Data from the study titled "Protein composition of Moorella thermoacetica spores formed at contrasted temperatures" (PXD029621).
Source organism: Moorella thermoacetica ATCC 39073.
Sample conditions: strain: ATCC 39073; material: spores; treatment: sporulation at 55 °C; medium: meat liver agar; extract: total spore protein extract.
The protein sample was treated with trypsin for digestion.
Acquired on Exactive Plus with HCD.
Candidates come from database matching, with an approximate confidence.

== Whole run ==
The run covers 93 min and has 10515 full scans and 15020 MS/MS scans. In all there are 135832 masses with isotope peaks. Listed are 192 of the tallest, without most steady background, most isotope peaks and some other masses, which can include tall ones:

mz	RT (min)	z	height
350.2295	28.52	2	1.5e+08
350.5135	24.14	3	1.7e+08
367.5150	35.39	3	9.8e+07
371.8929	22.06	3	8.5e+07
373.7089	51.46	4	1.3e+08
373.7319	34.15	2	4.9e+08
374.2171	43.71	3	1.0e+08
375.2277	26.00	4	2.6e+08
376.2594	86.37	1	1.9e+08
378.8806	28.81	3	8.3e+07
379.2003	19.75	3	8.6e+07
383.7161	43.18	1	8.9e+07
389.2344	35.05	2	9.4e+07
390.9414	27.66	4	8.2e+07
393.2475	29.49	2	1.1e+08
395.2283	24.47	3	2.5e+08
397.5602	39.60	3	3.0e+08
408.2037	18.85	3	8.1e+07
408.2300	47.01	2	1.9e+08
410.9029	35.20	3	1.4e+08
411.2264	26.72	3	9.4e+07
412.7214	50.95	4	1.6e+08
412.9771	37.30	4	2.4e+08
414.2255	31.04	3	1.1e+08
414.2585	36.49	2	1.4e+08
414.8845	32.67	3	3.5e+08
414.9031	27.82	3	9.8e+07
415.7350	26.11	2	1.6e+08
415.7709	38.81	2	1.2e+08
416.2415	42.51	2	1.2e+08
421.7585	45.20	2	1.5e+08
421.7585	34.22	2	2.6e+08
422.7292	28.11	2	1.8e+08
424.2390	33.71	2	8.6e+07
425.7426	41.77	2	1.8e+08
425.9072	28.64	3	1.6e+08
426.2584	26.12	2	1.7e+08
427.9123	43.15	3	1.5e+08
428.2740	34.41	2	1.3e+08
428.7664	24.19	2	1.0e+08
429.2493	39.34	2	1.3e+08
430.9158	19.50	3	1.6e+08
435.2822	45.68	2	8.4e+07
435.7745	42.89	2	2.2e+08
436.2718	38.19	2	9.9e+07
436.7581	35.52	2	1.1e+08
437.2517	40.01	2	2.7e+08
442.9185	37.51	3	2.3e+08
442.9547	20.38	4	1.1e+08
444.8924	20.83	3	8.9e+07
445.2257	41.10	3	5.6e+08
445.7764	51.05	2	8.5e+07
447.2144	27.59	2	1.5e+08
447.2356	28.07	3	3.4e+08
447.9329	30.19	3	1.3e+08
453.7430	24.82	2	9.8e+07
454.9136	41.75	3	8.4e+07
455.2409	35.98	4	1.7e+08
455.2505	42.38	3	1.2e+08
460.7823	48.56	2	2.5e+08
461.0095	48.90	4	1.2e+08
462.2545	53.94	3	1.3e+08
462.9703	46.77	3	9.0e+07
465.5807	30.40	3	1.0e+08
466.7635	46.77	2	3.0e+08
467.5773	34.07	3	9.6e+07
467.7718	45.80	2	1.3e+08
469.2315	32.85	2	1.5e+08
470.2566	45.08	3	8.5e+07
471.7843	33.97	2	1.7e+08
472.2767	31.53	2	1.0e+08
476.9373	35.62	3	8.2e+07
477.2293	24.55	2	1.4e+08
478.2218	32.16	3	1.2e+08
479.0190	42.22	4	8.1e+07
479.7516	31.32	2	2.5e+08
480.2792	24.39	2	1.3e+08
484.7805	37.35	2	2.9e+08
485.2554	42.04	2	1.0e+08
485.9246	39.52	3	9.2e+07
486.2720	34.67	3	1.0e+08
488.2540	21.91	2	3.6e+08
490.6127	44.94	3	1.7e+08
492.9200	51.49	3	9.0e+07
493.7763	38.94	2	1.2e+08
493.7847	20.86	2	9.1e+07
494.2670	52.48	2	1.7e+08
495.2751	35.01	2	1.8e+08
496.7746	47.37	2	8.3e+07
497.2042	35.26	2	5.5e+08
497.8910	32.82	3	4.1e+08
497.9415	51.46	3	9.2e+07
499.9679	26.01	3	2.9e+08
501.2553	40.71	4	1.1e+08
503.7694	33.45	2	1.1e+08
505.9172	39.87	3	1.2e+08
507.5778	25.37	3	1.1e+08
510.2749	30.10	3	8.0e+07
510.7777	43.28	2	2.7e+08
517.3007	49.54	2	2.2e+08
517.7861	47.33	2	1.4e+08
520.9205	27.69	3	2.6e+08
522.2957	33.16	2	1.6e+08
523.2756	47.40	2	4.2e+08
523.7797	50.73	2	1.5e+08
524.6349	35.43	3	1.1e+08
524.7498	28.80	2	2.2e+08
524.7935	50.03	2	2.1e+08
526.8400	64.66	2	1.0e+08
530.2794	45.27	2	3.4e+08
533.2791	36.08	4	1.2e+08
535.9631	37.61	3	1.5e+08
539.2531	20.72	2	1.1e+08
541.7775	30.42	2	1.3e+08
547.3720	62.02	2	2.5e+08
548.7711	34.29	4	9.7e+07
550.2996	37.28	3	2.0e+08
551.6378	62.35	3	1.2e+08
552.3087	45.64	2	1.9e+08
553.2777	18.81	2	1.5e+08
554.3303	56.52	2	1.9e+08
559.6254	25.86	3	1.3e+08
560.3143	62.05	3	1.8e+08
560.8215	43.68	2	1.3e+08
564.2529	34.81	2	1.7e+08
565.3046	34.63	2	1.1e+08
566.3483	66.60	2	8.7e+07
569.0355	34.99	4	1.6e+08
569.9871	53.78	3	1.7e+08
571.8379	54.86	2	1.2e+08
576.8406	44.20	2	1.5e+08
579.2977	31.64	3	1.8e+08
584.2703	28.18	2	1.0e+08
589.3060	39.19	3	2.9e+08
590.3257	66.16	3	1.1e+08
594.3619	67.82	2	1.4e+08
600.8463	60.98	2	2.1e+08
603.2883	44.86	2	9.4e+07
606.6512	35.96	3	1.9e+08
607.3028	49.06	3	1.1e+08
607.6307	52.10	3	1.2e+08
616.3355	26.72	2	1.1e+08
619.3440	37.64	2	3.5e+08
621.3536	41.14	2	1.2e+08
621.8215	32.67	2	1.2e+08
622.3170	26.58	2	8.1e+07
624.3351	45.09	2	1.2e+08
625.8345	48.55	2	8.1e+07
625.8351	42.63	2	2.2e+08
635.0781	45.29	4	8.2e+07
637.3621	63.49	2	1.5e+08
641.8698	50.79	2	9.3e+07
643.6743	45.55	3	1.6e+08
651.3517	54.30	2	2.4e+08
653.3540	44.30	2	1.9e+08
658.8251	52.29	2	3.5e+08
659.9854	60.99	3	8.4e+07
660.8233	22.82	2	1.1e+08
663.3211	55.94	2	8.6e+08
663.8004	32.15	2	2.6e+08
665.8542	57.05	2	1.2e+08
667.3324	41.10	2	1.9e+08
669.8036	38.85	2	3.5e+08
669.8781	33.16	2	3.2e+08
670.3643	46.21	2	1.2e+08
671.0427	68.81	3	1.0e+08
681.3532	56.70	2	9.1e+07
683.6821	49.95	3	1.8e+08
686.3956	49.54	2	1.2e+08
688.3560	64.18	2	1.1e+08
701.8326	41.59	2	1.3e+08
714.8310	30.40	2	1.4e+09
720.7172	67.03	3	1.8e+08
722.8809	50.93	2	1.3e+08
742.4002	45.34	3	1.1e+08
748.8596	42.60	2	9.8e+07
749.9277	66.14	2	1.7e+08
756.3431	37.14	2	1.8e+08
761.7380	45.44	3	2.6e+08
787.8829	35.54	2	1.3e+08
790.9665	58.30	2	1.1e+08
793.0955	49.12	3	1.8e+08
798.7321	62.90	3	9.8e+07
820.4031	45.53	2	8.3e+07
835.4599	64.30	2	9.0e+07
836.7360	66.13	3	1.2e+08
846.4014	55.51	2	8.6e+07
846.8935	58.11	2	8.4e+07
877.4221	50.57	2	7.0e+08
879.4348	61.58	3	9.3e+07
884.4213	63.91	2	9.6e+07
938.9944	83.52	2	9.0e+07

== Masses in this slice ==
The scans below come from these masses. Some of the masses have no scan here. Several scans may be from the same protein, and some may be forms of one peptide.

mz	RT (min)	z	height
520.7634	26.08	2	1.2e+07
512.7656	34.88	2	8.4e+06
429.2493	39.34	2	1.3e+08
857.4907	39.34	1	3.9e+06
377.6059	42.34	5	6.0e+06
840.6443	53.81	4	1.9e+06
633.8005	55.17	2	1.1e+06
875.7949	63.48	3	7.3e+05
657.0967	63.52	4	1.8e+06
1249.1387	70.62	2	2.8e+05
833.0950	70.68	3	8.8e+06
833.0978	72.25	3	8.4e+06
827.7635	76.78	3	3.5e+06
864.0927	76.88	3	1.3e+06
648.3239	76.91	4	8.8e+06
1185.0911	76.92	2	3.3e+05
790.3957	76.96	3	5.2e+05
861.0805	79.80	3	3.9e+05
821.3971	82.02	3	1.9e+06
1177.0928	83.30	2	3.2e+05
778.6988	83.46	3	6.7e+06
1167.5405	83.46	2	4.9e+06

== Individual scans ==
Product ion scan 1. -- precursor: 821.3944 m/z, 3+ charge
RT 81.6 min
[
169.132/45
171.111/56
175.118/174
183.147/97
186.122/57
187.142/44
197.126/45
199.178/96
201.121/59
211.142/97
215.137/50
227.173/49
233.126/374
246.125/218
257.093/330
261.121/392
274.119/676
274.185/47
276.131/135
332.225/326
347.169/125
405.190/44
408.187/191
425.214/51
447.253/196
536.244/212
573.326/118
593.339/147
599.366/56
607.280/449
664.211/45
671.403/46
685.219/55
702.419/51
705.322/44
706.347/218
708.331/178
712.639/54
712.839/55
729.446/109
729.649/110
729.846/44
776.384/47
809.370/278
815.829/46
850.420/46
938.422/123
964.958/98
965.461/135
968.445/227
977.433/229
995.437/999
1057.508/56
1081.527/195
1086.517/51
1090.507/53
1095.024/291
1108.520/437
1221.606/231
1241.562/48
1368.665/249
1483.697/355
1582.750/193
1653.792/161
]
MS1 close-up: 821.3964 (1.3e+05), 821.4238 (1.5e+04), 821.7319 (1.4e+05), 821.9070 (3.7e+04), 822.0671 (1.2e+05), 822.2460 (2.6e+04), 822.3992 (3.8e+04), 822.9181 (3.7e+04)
Fragment matches: y_9 995.437; b_2 274.119; y_5 607.280; y_10 1108.520; internal PY 261.121; internal PY-CO 233.126; y_13 1483.697; y_3 332.225; y_19^2 1095.024; b_6 809.370; y_12 1368.665; y_11 1221.606; y_9-H2O 977.433; a_2 246.125; internal PYFQAV 706.347; internal PYFQ 536.244; y_4 447.253; y_14 1582.750; internal PYF 408.187; y_6 708.331; b_14 1653.792; internal FQ 276.131; y_17^2 M+1 965.461; internal FQA 347.169; y_8 938.422; y_17^2 964.958; internal LI-CO 199.178; internal GK 186.122; internal AV 171.111; y_10-H2O 1090.507; y_19-NH3^2 1086.517; internal LI 227.173; b_10 1241.562; y_7^2 405.190
Putative IDs:
- IC(+57.02)PYFQAVDFLIGETTC(+57.02)DGKK, 99%

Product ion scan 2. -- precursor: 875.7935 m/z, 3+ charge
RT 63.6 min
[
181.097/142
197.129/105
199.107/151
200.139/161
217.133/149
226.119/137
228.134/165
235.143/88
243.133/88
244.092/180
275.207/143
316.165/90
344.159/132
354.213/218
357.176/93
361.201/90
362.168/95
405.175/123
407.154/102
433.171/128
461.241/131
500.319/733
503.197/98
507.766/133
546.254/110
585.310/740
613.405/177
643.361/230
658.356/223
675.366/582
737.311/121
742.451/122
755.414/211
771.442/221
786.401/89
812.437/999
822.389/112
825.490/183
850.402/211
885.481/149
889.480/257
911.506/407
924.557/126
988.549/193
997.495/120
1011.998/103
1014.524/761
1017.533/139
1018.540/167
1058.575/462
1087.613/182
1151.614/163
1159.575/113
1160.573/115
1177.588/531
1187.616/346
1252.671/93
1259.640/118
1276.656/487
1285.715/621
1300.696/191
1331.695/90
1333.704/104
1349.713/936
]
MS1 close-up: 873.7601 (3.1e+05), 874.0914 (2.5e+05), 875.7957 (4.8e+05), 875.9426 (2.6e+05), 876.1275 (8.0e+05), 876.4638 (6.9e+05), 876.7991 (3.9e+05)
Fragment matches: y_11 1349.713; b_8 1014.524; y_4 500.319; y_11-CH4SO 1285.715; y_11^2 675.366; b_9 1177.588; b_10 1276.656; y_7 889.480; y_11-CH4SO^2 643.361; b_5 658.356; b_6 771.442; internal PQK 354.213; y_8 988.549; y_9-CH4SO 1087.613; internal NE 244.092; y_5 613.405; internal LN 228.134; y_9 1151.614; internal LN-CO 200.139; internal PT 199.107; b_7 885.481; y_2 275.207; internal PT-H2O 181.097; internal PQ 226.119; b_8^2 507.766; internal PTY-H2O 344.159; internal YVPT 461.241; y_8-CH4SO 924.557; y_6 742.451; b_8-NH3 997.495; b_10-NH3 1259.640; b_9-H2O M+1 1160.573; b_9-H2O 1159.575; internal VP 197.129; internal NEY 407.154; internal PTY 362.168; y_10 1252.671; internal LNE 357.176; y_11-H2O 1331.695; internal EI 243.133
Putative IDs:
- KTWEILNEYVPTYVM(+15.99)ELPQKK, 99%

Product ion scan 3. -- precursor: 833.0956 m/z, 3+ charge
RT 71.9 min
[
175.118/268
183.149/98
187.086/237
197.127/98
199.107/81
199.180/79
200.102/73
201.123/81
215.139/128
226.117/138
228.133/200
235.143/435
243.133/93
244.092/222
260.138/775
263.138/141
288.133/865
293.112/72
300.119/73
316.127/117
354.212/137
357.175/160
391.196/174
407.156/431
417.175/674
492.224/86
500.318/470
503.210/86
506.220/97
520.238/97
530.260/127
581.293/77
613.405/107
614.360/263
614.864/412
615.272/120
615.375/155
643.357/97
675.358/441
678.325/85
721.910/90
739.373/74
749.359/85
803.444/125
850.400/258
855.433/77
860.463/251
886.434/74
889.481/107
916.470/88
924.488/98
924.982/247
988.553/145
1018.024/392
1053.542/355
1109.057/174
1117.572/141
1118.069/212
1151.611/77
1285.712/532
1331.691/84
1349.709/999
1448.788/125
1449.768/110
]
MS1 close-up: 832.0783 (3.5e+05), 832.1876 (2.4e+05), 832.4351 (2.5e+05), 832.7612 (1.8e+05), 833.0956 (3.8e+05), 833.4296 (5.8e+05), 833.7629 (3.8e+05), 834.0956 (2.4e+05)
Relative to scan 2, this peptide measures about 128.09 Da lighter. Recurring here: that scan's y_4, y_5, y_7, y_8, y_9, y_11 and y_11^2. Shifted by that mass: scan 2's b_5 to 530.260 (b_4 here), b_8 to 886.434 (b_7 here).
Fragment matches: y_11 1349.709; b_2 288.133; a_2 260.138; b_3 417.175; y_11-CH4SO 1285.712; y_4 500.318; y_11^2 675.358; internal NEY 407.156; internal LNE 357.175; y_8 988.553; internal PQK 354.212; b_4 530.260; y_12 1448.788; y_7 889.481; y_5 613.405; internal LNEY 520.238; internal NEYV 506.220; y_11-CH4SO^2 643.357; y_11-H2O 1331.691; y_9 1151.611; b_7 886.434; b_6-H2O 739.373
Putative IDs:
- TWEILNEYVPTYVM(+15.99)ELPQKK, 99%

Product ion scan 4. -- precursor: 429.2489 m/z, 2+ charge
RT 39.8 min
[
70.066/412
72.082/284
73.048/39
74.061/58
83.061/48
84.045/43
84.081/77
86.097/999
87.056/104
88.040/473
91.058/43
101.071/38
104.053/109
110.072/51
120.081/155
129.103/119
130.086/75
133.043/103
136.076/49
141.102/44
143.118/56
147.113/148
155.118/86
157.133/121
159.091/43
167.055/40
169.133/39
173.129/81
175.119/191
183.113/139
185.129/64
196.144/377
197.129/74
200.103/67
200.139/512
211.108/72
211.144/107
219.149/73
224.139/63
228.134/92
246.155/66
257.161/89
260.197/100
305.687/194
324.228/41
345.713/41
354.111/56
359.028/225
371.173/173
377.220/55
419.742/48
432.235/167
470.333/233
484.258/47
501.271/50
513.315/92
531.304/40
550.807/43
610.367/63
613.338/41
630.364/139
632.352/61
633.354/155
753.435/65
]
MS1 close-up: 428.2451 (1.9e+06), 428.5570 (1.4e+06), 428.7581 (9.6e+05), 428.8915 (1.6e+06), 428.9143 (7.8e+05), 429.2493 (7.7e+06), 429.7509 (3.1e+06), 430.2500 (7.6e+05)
Fragment matches: imm. L/I 86.097; a_2 200.139; imm. P 70.066; y_4 470.333; internal LC(+57.02)P 371.173; y_1 147.113; y_5 630.364; y_1-H2O 129.103; a_1 87.056; imm. C(cam) 133.043; y_2 260.197; b_2 228.134; imm. K-NH3 84.081; y_1-NH3 130.086; b_2-NH3 211.108; internal LC(+57.02)PL 484.258; internal PLI 324.228; y_5-NH3 613.338
Putative IDs:
- NLC(+57.02)PLIK, 98%

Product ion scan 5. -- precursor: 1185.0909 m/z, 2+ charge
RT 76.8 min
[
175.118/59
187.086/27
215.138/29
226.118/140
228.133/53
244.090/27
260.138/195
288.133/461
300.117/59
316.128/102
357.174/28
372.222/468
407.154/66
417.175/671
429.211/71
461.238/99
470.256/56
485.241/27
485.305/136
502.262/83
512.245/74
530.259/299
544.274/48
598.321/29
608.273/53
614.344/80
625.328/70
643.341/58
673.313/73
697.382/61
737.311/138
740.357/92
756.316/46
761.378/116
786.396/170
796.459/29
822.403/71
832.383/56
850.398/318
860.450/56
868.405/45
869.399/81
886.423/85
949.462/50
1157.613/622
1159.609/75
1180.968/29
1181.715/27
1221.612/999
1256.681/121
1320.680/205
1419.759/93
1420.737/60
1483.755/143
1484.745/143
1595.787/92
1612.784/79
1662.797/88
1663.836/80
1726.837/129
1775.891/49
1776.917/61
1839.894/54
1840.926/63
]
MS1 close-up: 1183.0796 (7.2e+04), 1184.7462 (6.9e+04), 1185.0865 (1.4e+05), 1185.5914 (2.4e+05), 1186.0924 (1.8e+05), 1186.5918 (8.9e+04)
Relative to scan 3, the neutral mass is about 128.10 Da lighter. The peaks in common include scan 3's b_2, b_3, b_4 and b_7. Shifted by that mass: scan 3's y_4 to 372.222 (y_3 here), y_5 to 485.305 (y_4 here), y_7 to 761.378 (y_6 here), y_8 to 860.450 (y_7 here), y_11 to 1221.612 (y_10 here).
Fragment matches: y_10 1221.612; b_3 417.175; y_10-CH4SO 1157.613; y_3 372.222; b_2 288.133; b_4 530.259; y_11 1320.680; a_2 260.138; y_12 1483.755; internal PQ 226.118; internal PTYVM(+15.99)E 737.311; y_4 485.305; y_14 1726.837; y_11-CH4SO 1256.681; y_6 761.378; internal WE 316.128; internal YVPT 461.238; b_6-NH3 740.357; b_7 886.423; a_4 502.262; b_7-NH3 869.399; y_5 614.344; y_13 1612.784; b_4-H2O 512.245; internal WEI 429.211; b_5-H2O 625.328; internal NEY 407.154; y_6-CH4SO 697.382; b_5 643.341; internal EILN 470.256; y_7 860.450; y_15 1839.894; internal PTYVM(+15.99) 608.273; internal LN 228.133; internal LNE 357.174; internal NE 244.090
Putative IDs:
- TWEILNEYVPTYVM(+15.99)ELPQK, 99%

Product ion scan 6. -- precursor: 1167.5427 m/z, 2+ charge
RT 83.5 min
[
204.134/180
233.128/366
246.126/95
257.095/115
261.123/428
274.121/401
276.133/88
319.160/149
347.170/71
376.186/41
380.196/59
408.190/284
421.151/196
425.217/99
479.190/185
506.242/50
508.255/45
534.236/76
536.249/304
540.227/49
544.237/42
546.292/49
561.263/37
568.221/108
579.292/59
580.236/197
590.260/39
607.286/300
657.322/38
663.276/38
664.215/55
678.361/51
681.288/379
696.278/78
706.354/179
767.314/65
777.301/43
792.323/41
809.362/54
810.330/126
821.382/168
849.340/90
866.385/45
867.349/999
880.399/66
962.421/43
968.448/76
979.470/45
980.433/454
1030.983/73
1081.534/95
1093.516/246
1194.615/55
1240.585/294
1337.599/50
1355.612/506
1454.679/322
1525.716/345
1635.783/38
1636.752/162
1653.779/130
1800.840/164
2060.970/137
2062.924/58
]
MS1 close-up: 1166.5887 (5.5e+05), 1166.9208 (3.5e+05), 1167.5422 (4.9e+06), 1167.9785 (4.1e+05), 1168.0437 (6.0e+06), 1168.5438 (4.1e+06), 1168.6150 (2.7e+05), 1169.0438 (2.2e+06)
Against scan 1, this peptide measures about 128.09 Da lighter. The peaks in common include scan 1's b_2, b_6 and b_14. Moved by the same mass: scan 1's y_3 to 204.134 (y_2 here), y_4 to 319.160 (y_3 here), y_5 to 479.190 (y_4 here), y_6 to 580.236 (y_5 here), y_8 to 810.330 (y_7 here).
Fragment matches: y_8 867.349; y_12 1355.612; y_9 980.433; internal PY 261.123; b_2 274.121; y_6 681.288; internal PY-CO 233.128; y_14 1525.716; y_13 1454.679; internal PYFQ 536.249; internal PYFQA 607.286; y_11 1240.585; internal PYF 408.190; y_10 1093.516; y_5 580.236; internal C(+57.02)PY 421.151; y_4 479.190; y_2 204.134; internal PYFQAV 706.354; y_16 1800.840; y_3 319.160; y_18 2060.970; b_14 1653.779; y_7 810.330; internal C(+57.02)PYF 568.221; a_2 246.126; y_8-H2O 849.340; internal FQ 276.133; b_4 534.236; y_18^2 1030.983; internal FQA 347.170; b_7 880.399; b_6 809.362; a_4 506.242; b_8 979.470; y_9-H2O 962.421; y_7-H2O 792.323; internal DFL 376.186; b_14-H2O 1635.783; y_6-H2O 663.276
Putative IDs:
- IC(+57.02)PYFQAVDFLIGETTC(+57.02)DGK, 99%

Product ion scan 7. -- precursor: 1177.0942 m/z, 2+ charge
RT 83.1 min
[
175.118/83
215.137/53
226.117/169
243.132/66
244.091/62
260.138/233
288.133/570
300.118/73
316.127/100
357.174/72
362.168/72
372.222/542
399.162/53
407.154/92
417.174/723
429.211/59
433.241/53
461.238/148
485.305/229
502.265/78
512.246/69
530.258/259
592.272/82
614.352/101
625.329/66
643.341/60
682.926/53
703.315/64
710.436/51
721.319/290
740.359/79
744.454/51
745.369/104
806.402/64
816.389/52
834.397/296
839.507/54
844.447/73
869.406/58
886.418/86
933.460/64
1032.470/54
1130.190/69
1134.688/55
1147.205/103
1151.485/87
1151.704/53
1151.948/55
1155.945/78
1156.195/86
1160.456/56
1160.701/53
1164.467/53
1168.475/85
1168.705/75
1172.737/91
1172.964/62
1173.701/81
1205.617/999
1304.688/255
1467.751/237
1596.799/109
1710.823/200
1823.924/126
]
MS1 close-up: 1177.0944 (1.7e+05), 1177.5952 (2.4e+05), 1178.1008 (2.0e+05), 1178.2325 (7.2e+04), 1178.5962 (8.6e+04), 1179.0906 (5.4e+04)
Compared with scan 5, this peptide measures about 15.99 Da lighter. Recurring here: scan 5's b_2, b_3, b_4, b_5, b_7, y_3, y_4 and y_5. Moved by the same mass: scan 5's y_7 to 844.447, y_10 to 1205.617, y_11 to 1304.688, y_12 to 1467.751, y_13 to 1596.799.
Fragment matches: y_10 1205.617; b_3 417.174; b_2 288.133; y_3 372.222; internal PTYVME 721.319; b_4 530.258; y_11 1304.688; y_12 1467.751; a_2 260.138; y_4 485.305; y_14 1710.823; internal PQ 226.117; internal YVPT 461.238; y_15 1823.924; y_13 1596.799; y_5 614.352; internal WE 316.127; internal NEY 407.154; b_7 886.418; internal PTYVM 592.272; b_6-NH3 740.359; a_4 502.265; y_7 844.447; internal PTY 362.168; internal LNE 357.174; b_4-H2O 512.246; internal EI 243.132; b_5-H2O 625.329; internal NE 244.091; b_5 643.341; internal WEI 429.211; b_7-NH3 869.406; b_8-NH3 1032.470; internal EI-CO 215.137; b_3-H2O 399.162
Putative IDs:
- TWEILNEYVPTYVMELPQK, 99%

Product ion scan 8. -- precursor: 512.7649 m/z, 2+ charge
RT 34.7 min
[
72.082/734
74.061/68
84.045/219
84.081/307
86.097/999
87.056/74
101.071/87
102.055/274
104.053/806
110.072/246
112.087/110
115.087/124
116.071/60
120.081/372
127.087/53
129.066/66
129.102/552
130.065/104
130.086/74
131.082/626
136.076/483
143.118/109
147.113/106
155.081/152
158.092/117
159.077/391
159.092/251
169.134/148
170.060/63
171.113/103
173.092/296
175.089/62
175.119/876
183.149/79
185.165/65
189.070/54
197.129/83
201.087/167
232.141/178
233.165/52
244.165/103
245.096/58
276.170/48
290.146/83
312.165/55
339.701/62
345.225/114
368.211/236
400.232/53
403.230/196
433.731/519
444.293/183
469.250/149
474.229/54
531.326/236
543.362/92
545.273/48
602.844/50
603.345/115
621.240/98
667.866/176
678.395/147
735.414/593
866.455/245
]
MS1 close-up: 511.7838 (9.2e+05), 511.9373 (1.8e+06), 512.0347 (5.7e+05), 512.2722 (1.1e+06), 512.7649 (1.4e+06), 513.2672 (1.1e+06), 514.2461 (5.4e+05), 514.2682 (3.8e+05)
Fragment matches: imm. L/I 86.097; y_1 175.119; imm. M 104.053; a_2 131.082; y_6 735.414; y_7^2 433.731; b_2 159.077; imm. F 120.081; imm. K-NH3 84.081; y_7 866.455; y_6^2 368.211; y_4 531.326; y_3 403.230; y_8^2 469.250; y_5 678.395; y_1-NH3 158.092; imm. R-NH3 112.087; y_2 290.146; y_5^2 339.701; internal MG 189.070; internal FK 276.170
Putative IDs:
- SAMGFKLDR, 99%

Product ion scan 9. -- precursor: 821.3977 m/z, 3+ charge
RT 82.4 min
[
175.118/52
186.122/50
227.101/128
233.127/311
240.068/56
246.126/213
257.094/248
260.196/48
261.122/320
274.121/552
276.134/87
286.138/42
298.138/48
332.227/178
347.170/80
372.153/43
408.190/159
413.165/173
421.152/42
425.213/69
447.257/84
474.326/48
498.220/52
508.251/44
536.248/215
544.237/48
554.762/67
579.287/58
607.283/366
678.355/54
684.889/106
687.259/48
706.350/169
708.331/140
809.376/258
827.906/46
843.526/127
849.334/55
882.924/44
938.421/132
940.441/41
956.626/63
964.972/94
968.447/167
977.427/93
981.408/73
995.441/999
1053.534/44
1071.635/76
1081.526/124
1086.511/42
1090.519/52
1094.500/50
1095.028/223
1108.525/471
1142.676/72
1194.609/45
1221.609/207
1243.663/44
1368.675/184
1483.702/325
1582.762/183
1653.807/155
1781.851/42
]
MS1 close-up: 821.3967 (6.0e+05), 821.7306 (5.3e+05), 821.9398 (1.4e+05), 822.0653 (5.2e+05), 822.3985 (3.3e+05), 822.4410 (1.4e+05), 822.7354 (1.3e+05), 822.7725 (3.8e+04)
The same precursor as scan 1. Recurring here: scan 1's y_9, y_10, y_11, y_12, y_13, y_14, y_17^2 and y_19^2.
Fragment matches: y_9 995.441; b_2 274.121; y_10 1108.525; y_5 607.283; y_13 1483.702; internal PY 261.122; internal PY-CO 233.127; y_19^2 1095.028; internal PYFQ 536.248; a_2 246.126; y_11 1221.609; y_12 1368.675; y_14 1582.762; y_3 332.227; internal PYFQAV 706.350; internal PYF 408.190; y_6 708.331; y_8 938.421; y_17^2 964.972; y_9-H2O 977.427; internal FQ 276.134; y_4 447.257; internal FQA 347.170; y_10^2 554.762; y_9^2 498.220; y_10-H2O 1090.519; b_9 1094.500; internal GK 186.122; y_16-NH3^2 882.924; y_19-NH3^2 1086.511; y_16 1781.851; internal AVD 286.138; internal C(+57.02)PY 421.152
Putative IDs:
- IC(+57.02)PYFQAVDFLIGETTC(+57.02)DGKK, 99%

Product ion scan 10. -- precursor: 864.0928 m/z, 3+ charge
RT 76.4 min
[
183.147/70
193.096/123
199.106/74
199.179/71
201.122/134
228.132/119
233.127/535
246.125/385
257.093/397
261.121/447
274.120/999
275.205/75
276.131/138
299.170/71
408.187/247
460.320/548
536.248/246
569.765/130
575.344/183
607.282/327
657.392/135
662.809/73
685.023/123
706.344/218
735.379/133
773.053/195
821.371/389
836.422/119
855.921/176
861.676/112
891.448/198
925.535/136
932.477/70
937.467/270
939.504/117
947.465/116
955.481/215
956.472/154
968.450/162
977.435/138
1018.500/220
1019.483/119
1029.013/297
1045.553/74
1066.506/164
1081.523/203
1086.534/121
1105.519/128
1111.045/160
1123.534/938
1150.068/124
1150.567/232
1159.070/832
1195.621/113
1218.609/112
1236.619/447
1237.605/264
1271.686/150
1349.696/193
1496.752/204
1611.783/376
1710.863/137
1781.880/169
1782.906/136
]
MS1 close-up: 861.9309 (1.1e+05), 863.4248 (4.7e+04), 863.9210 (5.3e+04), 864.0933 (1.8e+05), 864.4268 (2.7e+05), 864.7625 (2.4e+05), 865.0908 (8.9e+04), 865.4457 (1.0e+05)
Compared with scan 9, this peptide measures about 128.09 Da heavier. The peaks in common include that scan's b_2. Shifted by that mass: that scan's y_3 to 460.320 (y_4 here), y_4 to 575.344 (y_5 here), y_5 to 735.379 (y_6 here), y_6 to 836.422 (y_7 here), y_8 to 1066.506 (y_9 here).
Fragment matches: b_2 274.120; y_10 1123.534; y_20^2 1159.070; y_4 460.320; internal PY-CO 233.127; y_11 1236.619; internal PY 261.121; a_2 246.125; y_14 1611.783; internal PYFQA 607.282; y_18^2 1029.013; y_8 937.467; internal PYF 408.187; internal PYFQ 536.248; y_20-NH3^2 1150.567; y_17^2 955.481; y_13 1496.752; y_16^2 891.448; y_20^3 773.053; y_12 1349.696; y_5 575.344; y_15^2 855.921; y_16 1781.880; y_9 1066.506; internal FQ 276.131; y_15 1710.863; y_6 735.379; y_10-H2O 1105.519; y_20-H2O^2 1150.068; y_7 836.422; y_11-H2O 1218.609; y_2 275.205; internal QAV 299.170
Putative IDs:
- IC(+57.02)PYFQAVDFLIGETTC(+57.02)DGKKK, 99%

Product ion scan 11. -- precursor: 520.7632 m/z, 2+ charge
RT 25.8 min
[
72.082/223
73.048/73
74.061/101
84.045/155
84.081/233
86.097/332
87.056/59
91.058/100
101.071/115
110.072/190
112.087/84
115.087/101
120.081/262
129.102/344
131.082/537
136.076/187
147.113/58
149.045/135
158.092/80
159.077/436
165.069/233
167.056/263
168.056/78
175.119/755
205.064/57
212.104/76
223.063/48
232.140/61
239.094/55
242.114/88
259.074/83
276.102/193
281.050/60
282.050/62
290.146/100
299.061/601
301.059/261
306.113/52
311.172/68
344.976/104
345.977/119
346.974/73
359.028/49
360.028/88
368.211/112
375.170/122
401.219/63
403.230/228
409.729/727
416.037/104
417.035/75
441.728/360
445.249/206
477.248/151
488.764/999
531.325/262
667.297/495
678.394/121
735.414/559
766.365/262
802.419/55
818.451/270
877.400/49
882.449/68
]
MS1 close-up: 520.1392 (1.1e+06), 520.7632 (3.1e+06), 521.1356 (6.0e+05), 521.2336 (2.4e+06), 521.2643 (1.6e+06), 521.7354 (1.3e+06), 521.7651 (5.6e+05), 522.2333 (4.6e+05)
Relative to scan 8, this peptide measures about 16.00 Da heavier. The peaks in common include that scan's b_2, y_1, y_2, y_3, y_4, y_5, y_6 and y_6^2. Shifted by that mass, divided by the ion's charge: scan 8's y_7 to 882.449, y_7^2 to 441.728, y_8^2 to 477.248.
Fragment matches: prec-CH4SO^2 488.764; y_1 175.119; y_7-CH4SO^2 409.729; y_6 735.414; a_2 131.082; b_2 159.077; y_7^2 441.728; imm. L/I 86.097; y_7-CH4SO 818.451; imm. F 120.081; y_4 531.325; imm. K-NH3 84.081; y_3 403.230; y_8-CH4SO^2 445.249; internal AM(+15.99)G 276.102; y_8^2 477.248; y_5 678.394; y_6^2 368.211; y_2 290.146; b_3-CH4SO 242.114; imm. R-NH3 112.087; y_1-NH3 158.092; y_7 882.449; b_3 306.113
Putative IDs:
- SAM(+15.99)GFKLDR, 99%

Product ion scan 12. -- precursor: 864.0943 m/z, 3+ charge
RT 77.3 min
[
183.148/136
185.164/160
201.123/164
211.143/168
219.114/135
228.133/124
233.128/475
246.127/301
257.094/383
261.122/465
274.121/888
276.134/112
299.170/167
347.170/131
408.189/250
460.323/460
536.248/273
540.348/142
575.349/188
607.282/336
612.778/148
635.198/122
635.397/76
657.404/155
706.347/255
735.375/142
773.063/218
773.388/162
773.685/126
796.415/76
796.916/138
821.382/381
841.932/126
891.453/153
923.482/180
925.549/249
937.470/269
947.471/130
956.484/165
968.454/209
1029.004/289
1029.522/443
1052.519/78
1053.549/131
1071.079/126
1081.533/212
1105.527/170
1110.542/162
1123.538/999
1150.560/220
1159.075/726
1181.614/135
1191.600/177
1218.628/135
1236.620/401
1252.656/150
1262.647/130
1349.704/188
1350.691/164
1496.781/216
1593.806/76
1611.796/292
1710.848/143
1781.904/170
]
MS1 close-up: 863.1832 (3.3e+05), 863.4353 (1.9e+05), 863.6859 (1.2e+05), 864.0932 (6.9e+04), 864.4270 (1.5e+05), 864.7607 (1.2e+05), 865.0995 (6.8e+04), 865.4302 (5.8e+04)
The same precursor as scan 10. Recurring here: scan 10's y_11, y_12, y_13, y_14, y_15, y_16, y_16^2 and y_20^2.
Fragment matches: y_10 1123.538; b_2 274.121; y_20^2 1159.075; internal PY-CO 233.128; internal PY 261.122; y_4 460.323; y_11 1236.620; internal PYFQA 607.282; a_2 246.127; y_14 1611.796; internal PYFQ 536.248; y_8 937.470; internal PYFQAV 706.347; internal PYF 408.189; y_20-NH3^2 1150.560; y_13 1496.781; y_12 1349.704; y_5 575.349; y_16 1781.904; y_10-H2O 1105.527; internal QAV 299.170; y_19^2 1110.542; y_16^2 891.453; y_15 1710.848; y_6 735.375; internal FQA 347.170; internal FQ 276.134
Putative IDs:
- IC(+57.02)PYFQAVDFLIGETTC(+57.02)DGKKK, 99%

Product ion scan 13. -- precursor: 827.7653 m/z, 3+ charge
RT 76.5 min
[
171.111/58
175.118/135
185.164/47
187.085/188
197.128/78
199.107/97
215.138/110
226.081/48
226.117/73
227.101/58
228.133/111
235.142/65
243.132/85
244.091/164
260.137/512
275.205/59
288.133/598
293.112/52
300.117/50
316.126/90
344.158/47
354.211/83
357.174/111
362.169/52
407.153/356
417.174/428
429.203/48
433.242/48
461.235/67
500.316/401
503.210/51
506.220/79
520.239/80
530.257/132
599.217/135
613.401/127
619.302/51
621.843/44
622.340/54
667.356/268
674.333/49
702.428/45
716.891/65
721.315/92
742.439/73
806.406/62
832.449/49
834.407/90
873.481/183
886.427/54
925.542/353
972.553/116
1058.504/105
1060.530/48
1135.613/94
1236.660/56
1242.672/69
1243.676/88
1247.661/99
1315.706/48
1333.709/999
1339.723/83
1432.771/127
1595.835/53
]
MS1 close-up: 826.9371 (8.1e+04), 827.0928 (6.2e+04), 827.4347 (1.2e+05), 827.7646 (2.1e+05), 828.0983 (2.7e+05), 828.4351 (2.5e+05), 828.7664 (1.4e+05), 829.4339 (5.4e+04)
Relative to scan 3, this peptide measures about 15.99 Da lighter. The peaks in common include that scan's b_2, b_3, b_4, b_7, y_4 and y_5. Moved by the same mass, divided by the ion's charge: that scan's y_7 to 873.481, y_8 to 972.553, y_9 to 1135.613, y_11 to 1333.709, y_11^2 to 667.356.
Fragment matches: y_11 1333.709; b_2 288.133; a_2 260.137; b_3 417.174; y_4 500.316; internal NEY 407.153; y_11^2 667.356; y_7 873.481; internal NE 244.091; b_4 530.257; y_5 613.401; y_12 1432.771; y_8 972.553; internal LN 228.133; internal LNE 357.174; internal EI-CO 215.138; internal PT 199.107; y_9 1135.613; internal PTYVME 721.315; internal WE 316.126; internal EI 243.132; internal PQK 354.211; internal LNEY 520.239; internal NEYV 506.220; internal VP 197.128; internal PQ 226.117; y_6 742.439; internal YVPT 461.235; y_12^2 716.891; y_2 275.205; internal PT-CO 171.111; y_10 1236.660; b_7 886.427; y_13 1595.835; internal PTY 362.169; internal EY 293.112; internal NE-H2O 226.081; y_11-H2O 1315.706; internal PTY-H2O 344.158
Putative IDs:
- TWEILNEYVPTYVMELPQKK, 99%

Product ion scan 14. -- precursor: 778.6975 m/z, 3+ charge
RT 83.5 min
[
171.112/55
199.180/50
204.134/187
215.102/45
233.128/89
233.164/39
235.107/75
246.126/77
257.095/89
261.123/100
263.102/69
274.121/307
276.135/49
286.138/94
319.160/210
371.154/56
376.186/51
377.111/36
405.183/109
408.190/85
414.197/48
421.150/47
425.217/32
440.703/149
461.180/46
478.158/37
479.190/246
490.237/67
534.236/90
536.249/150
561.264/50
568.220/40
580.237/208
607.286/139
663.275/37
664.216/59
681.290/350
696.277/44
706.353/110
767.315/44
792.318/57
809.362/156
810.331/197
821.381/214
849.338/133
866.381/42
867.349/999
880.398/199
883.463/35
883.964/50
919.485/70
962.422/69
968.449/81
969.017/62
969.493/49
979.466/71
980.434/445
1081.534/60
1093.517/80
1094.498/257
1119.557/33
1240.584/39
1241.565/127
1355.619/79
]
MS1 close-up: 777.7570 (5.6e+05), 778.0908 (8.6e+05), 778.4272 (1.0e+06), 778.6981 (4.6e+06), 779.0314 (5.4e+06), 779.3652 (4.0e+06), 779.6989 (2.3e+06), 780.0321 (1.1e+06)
The same neutral mass as scan 6, at another charge and at about the same time. The peaks in common include that scan's y_5, y_6, y_7, y_8, y_9, y_10, y_11 and y_12.
Fragment matches: y_8 867.349; y_9 980.434; y_6 681.290; b_2 274.121; b_9 1094.498; y_4 479.190; y_3 319.160; y_5 580.237; b_7 880.398; y_7 810.331; y_2 204.134; b_6 809.362; internal PYFQ 536.249; internal PYFQA 607.286; y_8-H2O 849.338; b_10 1241.565; internal PYFQAV 706.353; internal PY 261.123; internal AVD 286.138; b_4 534.236; internal PY-CO 233.128; internal PYF 408.190; y_10 1093.517; y_12 1355.619; a_2 246.126; internal DF-CO 235.107; b_8 979.466; internal DF 263.102; y_9-H2O 962.422; y_7-H2O 792.318; internal AV 171.112; internal DFL 376.186; internal FQ 276.135; internal QAVD 414.197; internal C(+57.02)PY 421.150; y_4-H2O 461.180; internal VD 215.102; internal C(+57.02)PYF 568.220; y_11 1240.584; internal TTC(+57.02)D 478.158; y_6-H2O 663.275; internal TC(+57.02)D 377.111
Putative IDs:
- IC(+57.02)PYFQAVDFLIGETTC(+57.02)DGK, 99%

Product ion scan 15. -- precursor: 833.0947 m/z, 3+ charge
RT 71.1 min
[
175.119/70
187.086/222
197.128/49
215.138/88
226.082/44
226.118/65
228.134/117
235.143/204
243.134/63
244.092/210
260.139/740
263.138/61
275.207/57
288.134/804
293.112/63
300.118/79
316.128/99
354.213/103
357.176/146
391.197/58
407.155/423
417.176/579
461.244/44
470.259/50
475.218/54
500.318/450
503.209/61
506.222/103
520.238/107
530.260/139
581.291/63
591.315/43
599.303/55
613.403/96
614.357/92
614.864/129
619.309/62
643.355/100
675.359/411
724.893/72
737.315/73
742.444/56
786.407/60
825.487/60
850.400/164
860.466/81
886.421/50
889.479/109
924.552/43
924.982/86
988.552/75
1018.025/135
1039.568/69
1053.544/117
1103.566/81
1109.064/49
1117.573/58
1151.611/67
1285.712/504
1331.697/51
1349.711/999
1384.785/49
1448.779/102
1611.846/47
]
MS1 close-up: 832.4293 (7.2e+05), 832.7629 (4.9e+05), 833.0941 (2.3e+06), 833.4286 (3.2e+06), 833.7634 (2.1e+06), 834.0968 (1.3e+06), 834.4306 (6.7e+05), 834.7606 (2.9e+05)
The same precursor as scan 3. Recurring here: scan 3's y_4, y_5, y_7, y_8, y_9, y_11, y_11^2 and y_12.
Fragment matches: y_11 1349.711; b_2 288.134; a_2 260.139; b_3 417.176; y_11-CH4SO 1285.712; y_4 500.318; internal NEY 407.155; y_11^2 675.359; internal NE 244.092; internal YV-CO 235.143; internal LNE 357.176; b_4 530.260; internal LN 228.134; y_7 889.479; internal LNEY 520.238; internal NEYV 506.222; internal PQK 354.213; y_12 1448.779; y_11-CH4SO^2 643.355; internal WE 316.128; y_5 613.403; internal EI-CO 215.138; y_8 988.552; internal PTYVM(+15.99)E 737.315; y_12^2 724.893; y_9 1151.611; internal PQ 226.118; internal EY 293.112; internal EI 243.134; internal YV 263.138; y_2 275.207; y_6 742.444; y_11-H2O 1331.697; internal EILN 470.259; b_7 886.421; internal VP 197.128; y_12-CH4SO 1384.785; y_13 1611.846; internal NE-H2O 226.082; y_8-CH4SO 924.552
Putative IDs:
- TWEILNEYVPTYVM(+15.99)ELPQKK, 99%

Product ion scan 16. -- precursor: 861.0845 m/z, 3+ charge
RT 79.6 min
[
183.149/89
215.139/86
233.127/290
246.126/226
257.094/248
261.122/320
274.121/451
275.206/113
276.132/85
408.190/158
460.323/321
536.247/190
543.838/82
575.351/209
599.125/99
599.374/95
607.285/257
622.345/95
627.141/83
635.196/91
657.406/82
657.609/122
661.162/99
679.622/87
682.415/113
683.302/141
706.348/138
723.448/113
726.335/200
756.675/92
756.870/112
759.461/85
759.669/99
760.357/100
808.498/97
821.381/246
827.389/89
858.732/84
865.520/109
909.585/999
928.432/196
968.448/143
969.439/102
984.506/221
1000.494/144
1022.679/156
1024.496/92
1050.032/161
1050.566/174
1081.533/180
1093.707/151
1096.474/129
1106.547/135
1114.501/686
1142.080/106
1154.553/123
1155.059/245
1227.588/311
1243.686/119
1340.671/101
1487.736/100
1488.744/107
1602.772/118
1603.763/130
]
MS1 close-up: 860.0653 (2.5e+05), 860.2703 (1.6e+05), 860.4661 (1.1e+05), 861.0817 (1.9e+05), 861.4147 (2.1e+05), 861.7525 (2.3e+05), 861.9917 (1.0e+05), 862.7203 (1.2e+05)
Against scan 10, the neutral mass is about 9.02 Da lighter. Shared peaks include that scan's b_2, y_2, y_4 and y_5. Moved by the same mass: scan 10's y_7 to 827.389, y_8 to 928.432, y_10 to 1114.501, y_11 to 1227.588, y_12 to 1340.671.
Fragment matches: y_10 1114.501; b_2 274.121; y_4 460.323; y_11 1227.588; internal PYFQA 607.285; y_20^2 M+1 1155.059; a_2 246.126; y_5 575.351; y_6 726.335; y_8 928.432; internal PYFQ 536.247; internal PYF 408.190; y_14 M+1 1603.763; y_10-H2O 1096.474; y_20^2 1154.553; y_14 1602.772; y_2 275.206; y_13 M+1 1488.744; y_12 1340.671; y_13 1487.736; y_18^2 1024.496; y_7 827.389
Putative IDs:
- IC(+57.02)PYFQAVDFLIGETTC(+47.98)DGKKK, 90%

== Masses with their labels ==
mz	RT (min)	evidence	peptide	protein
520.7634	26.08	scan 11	SAM(+15.99)GFKLDR	2-hydroxyglutaryl-CoA dehydratase, D-component (Q2RIK8)
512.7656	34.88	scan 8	SAMGFKLDR	2-hydroxyglutaryl-CoA dehydratase, D-component (Q2RIK8)
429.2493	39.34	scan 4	NLC(+57.02)PLIK	2-hydroxyglutaryl-CoA dehydratase, D-component (Q2RIK8)
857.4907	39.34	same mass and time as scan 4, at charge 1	NLC(+57.02)PLIK	2-hydroxyglutaryl-CoA dehydratase, D-component (Q2RIK8)
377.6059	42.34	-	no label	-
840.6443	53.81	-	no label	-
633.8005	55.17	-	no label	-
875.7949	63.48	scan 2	KTWEILNEYVPTYVM(+15.99)ELPQKK	2-hydroxyglutaryl-CoA dehydratase, D-component (Q2RIK8)
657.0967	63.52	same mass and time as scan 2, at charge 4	KTWEILNEYVPTYVM(+15.99)ELPQKK	2-hydroxyglutaryl-CoA dehydratase, D-component (Q2RIK8)
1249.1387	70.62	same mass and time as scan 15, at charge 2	TWEILNEYVPTYVM(+15.99)ELPQKK	2-hydroxyglutaryl-CoA dehydratase, D-component (Q2RIK8)
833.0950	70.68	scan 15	TWEILNEYVPTYVM(+15.99)ELPQKK	2-hydroxyglutaryl-CoA dehydratase, D-component (Q2RIK8)
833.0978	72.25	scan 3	TWEILNEYVPTYVM(+15.99)ELPQKK	2-hydroxyglutaryl-CoA dehydratase, D-component (Q2RIK8)
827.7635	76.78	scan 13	TWEILNEYVPTYVMELPQKK	2-hydroxyglutaryl-CoA dehydratase, D-component (Q2RIK8)
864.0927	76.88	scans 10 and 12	IC(+57.02)PYFQAVDFLIGETTC(+57.02)DGKKK	2-hydroxyglutaryl-CoA dehydratase, D-component (Q2RIK8)
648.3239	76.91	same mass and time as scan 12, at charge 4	IC(+57.02)PYFQAVDFLIGETTC(+57.02)DGKKK	2-hydroxyglutaryl-CoA dehydratase, D-component (Q2RIK8)
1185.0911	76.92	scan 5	TWEILNEYVPTYVM(+15.99)ELPQK	2-hydroxyglutaryl-CoA dehydratase, D-component (Q2RIK8)
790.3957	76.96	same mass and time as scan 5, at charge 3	TWEILNEYVPTYVM(+15.99)ELPQK	2-hydroxyglutaryl-CoA dehydratase, D-component (Q2RIK8)
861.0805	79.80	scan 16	IC(+57.02)PYFQAVDFLIGETTC(+47.98)DGKKK	2-hydroxyglutaryl-CoA dehydratase, D-component (Q2RIK8)
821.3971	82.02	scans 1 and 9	IC(+57.02)PYFQAVDFLIGETTC(+57.02)DGKK	2-hydroxyglutaryl-CoA dehydratase, D-component (Q2RIK8)
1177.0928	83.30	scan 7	TWEILNEYVPTYVMELPQK	2-hydroxyglutaryl-CoA dehydratase, D-component (Q2RIK8)
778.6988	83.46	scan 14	IC(+57.02)PYFQAVDFLIGETTC(+57.02)DGK	2-hydroxyglutaryl-CoA dehydratase, D-component (Q2RIK8)
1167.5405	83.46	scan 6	IC(+57.02)PYFQAVDFLIGETTC(+57.02)DGK	2-hydroxyglutaryl-CoA dehydratase, D-component (Q2RIK8)

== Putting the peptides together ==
- Scans 1, 2, 3, 4, 5, 6, 7, 8, 9, 10, 11, 12, 13, 14, 15 and 16: 8 peptides of 2-hydroxyglutaryl-CoA dehydratase, D-component (Moth_1418, Q2RIK8). These scans cover residues 124-181 of its 436 residues.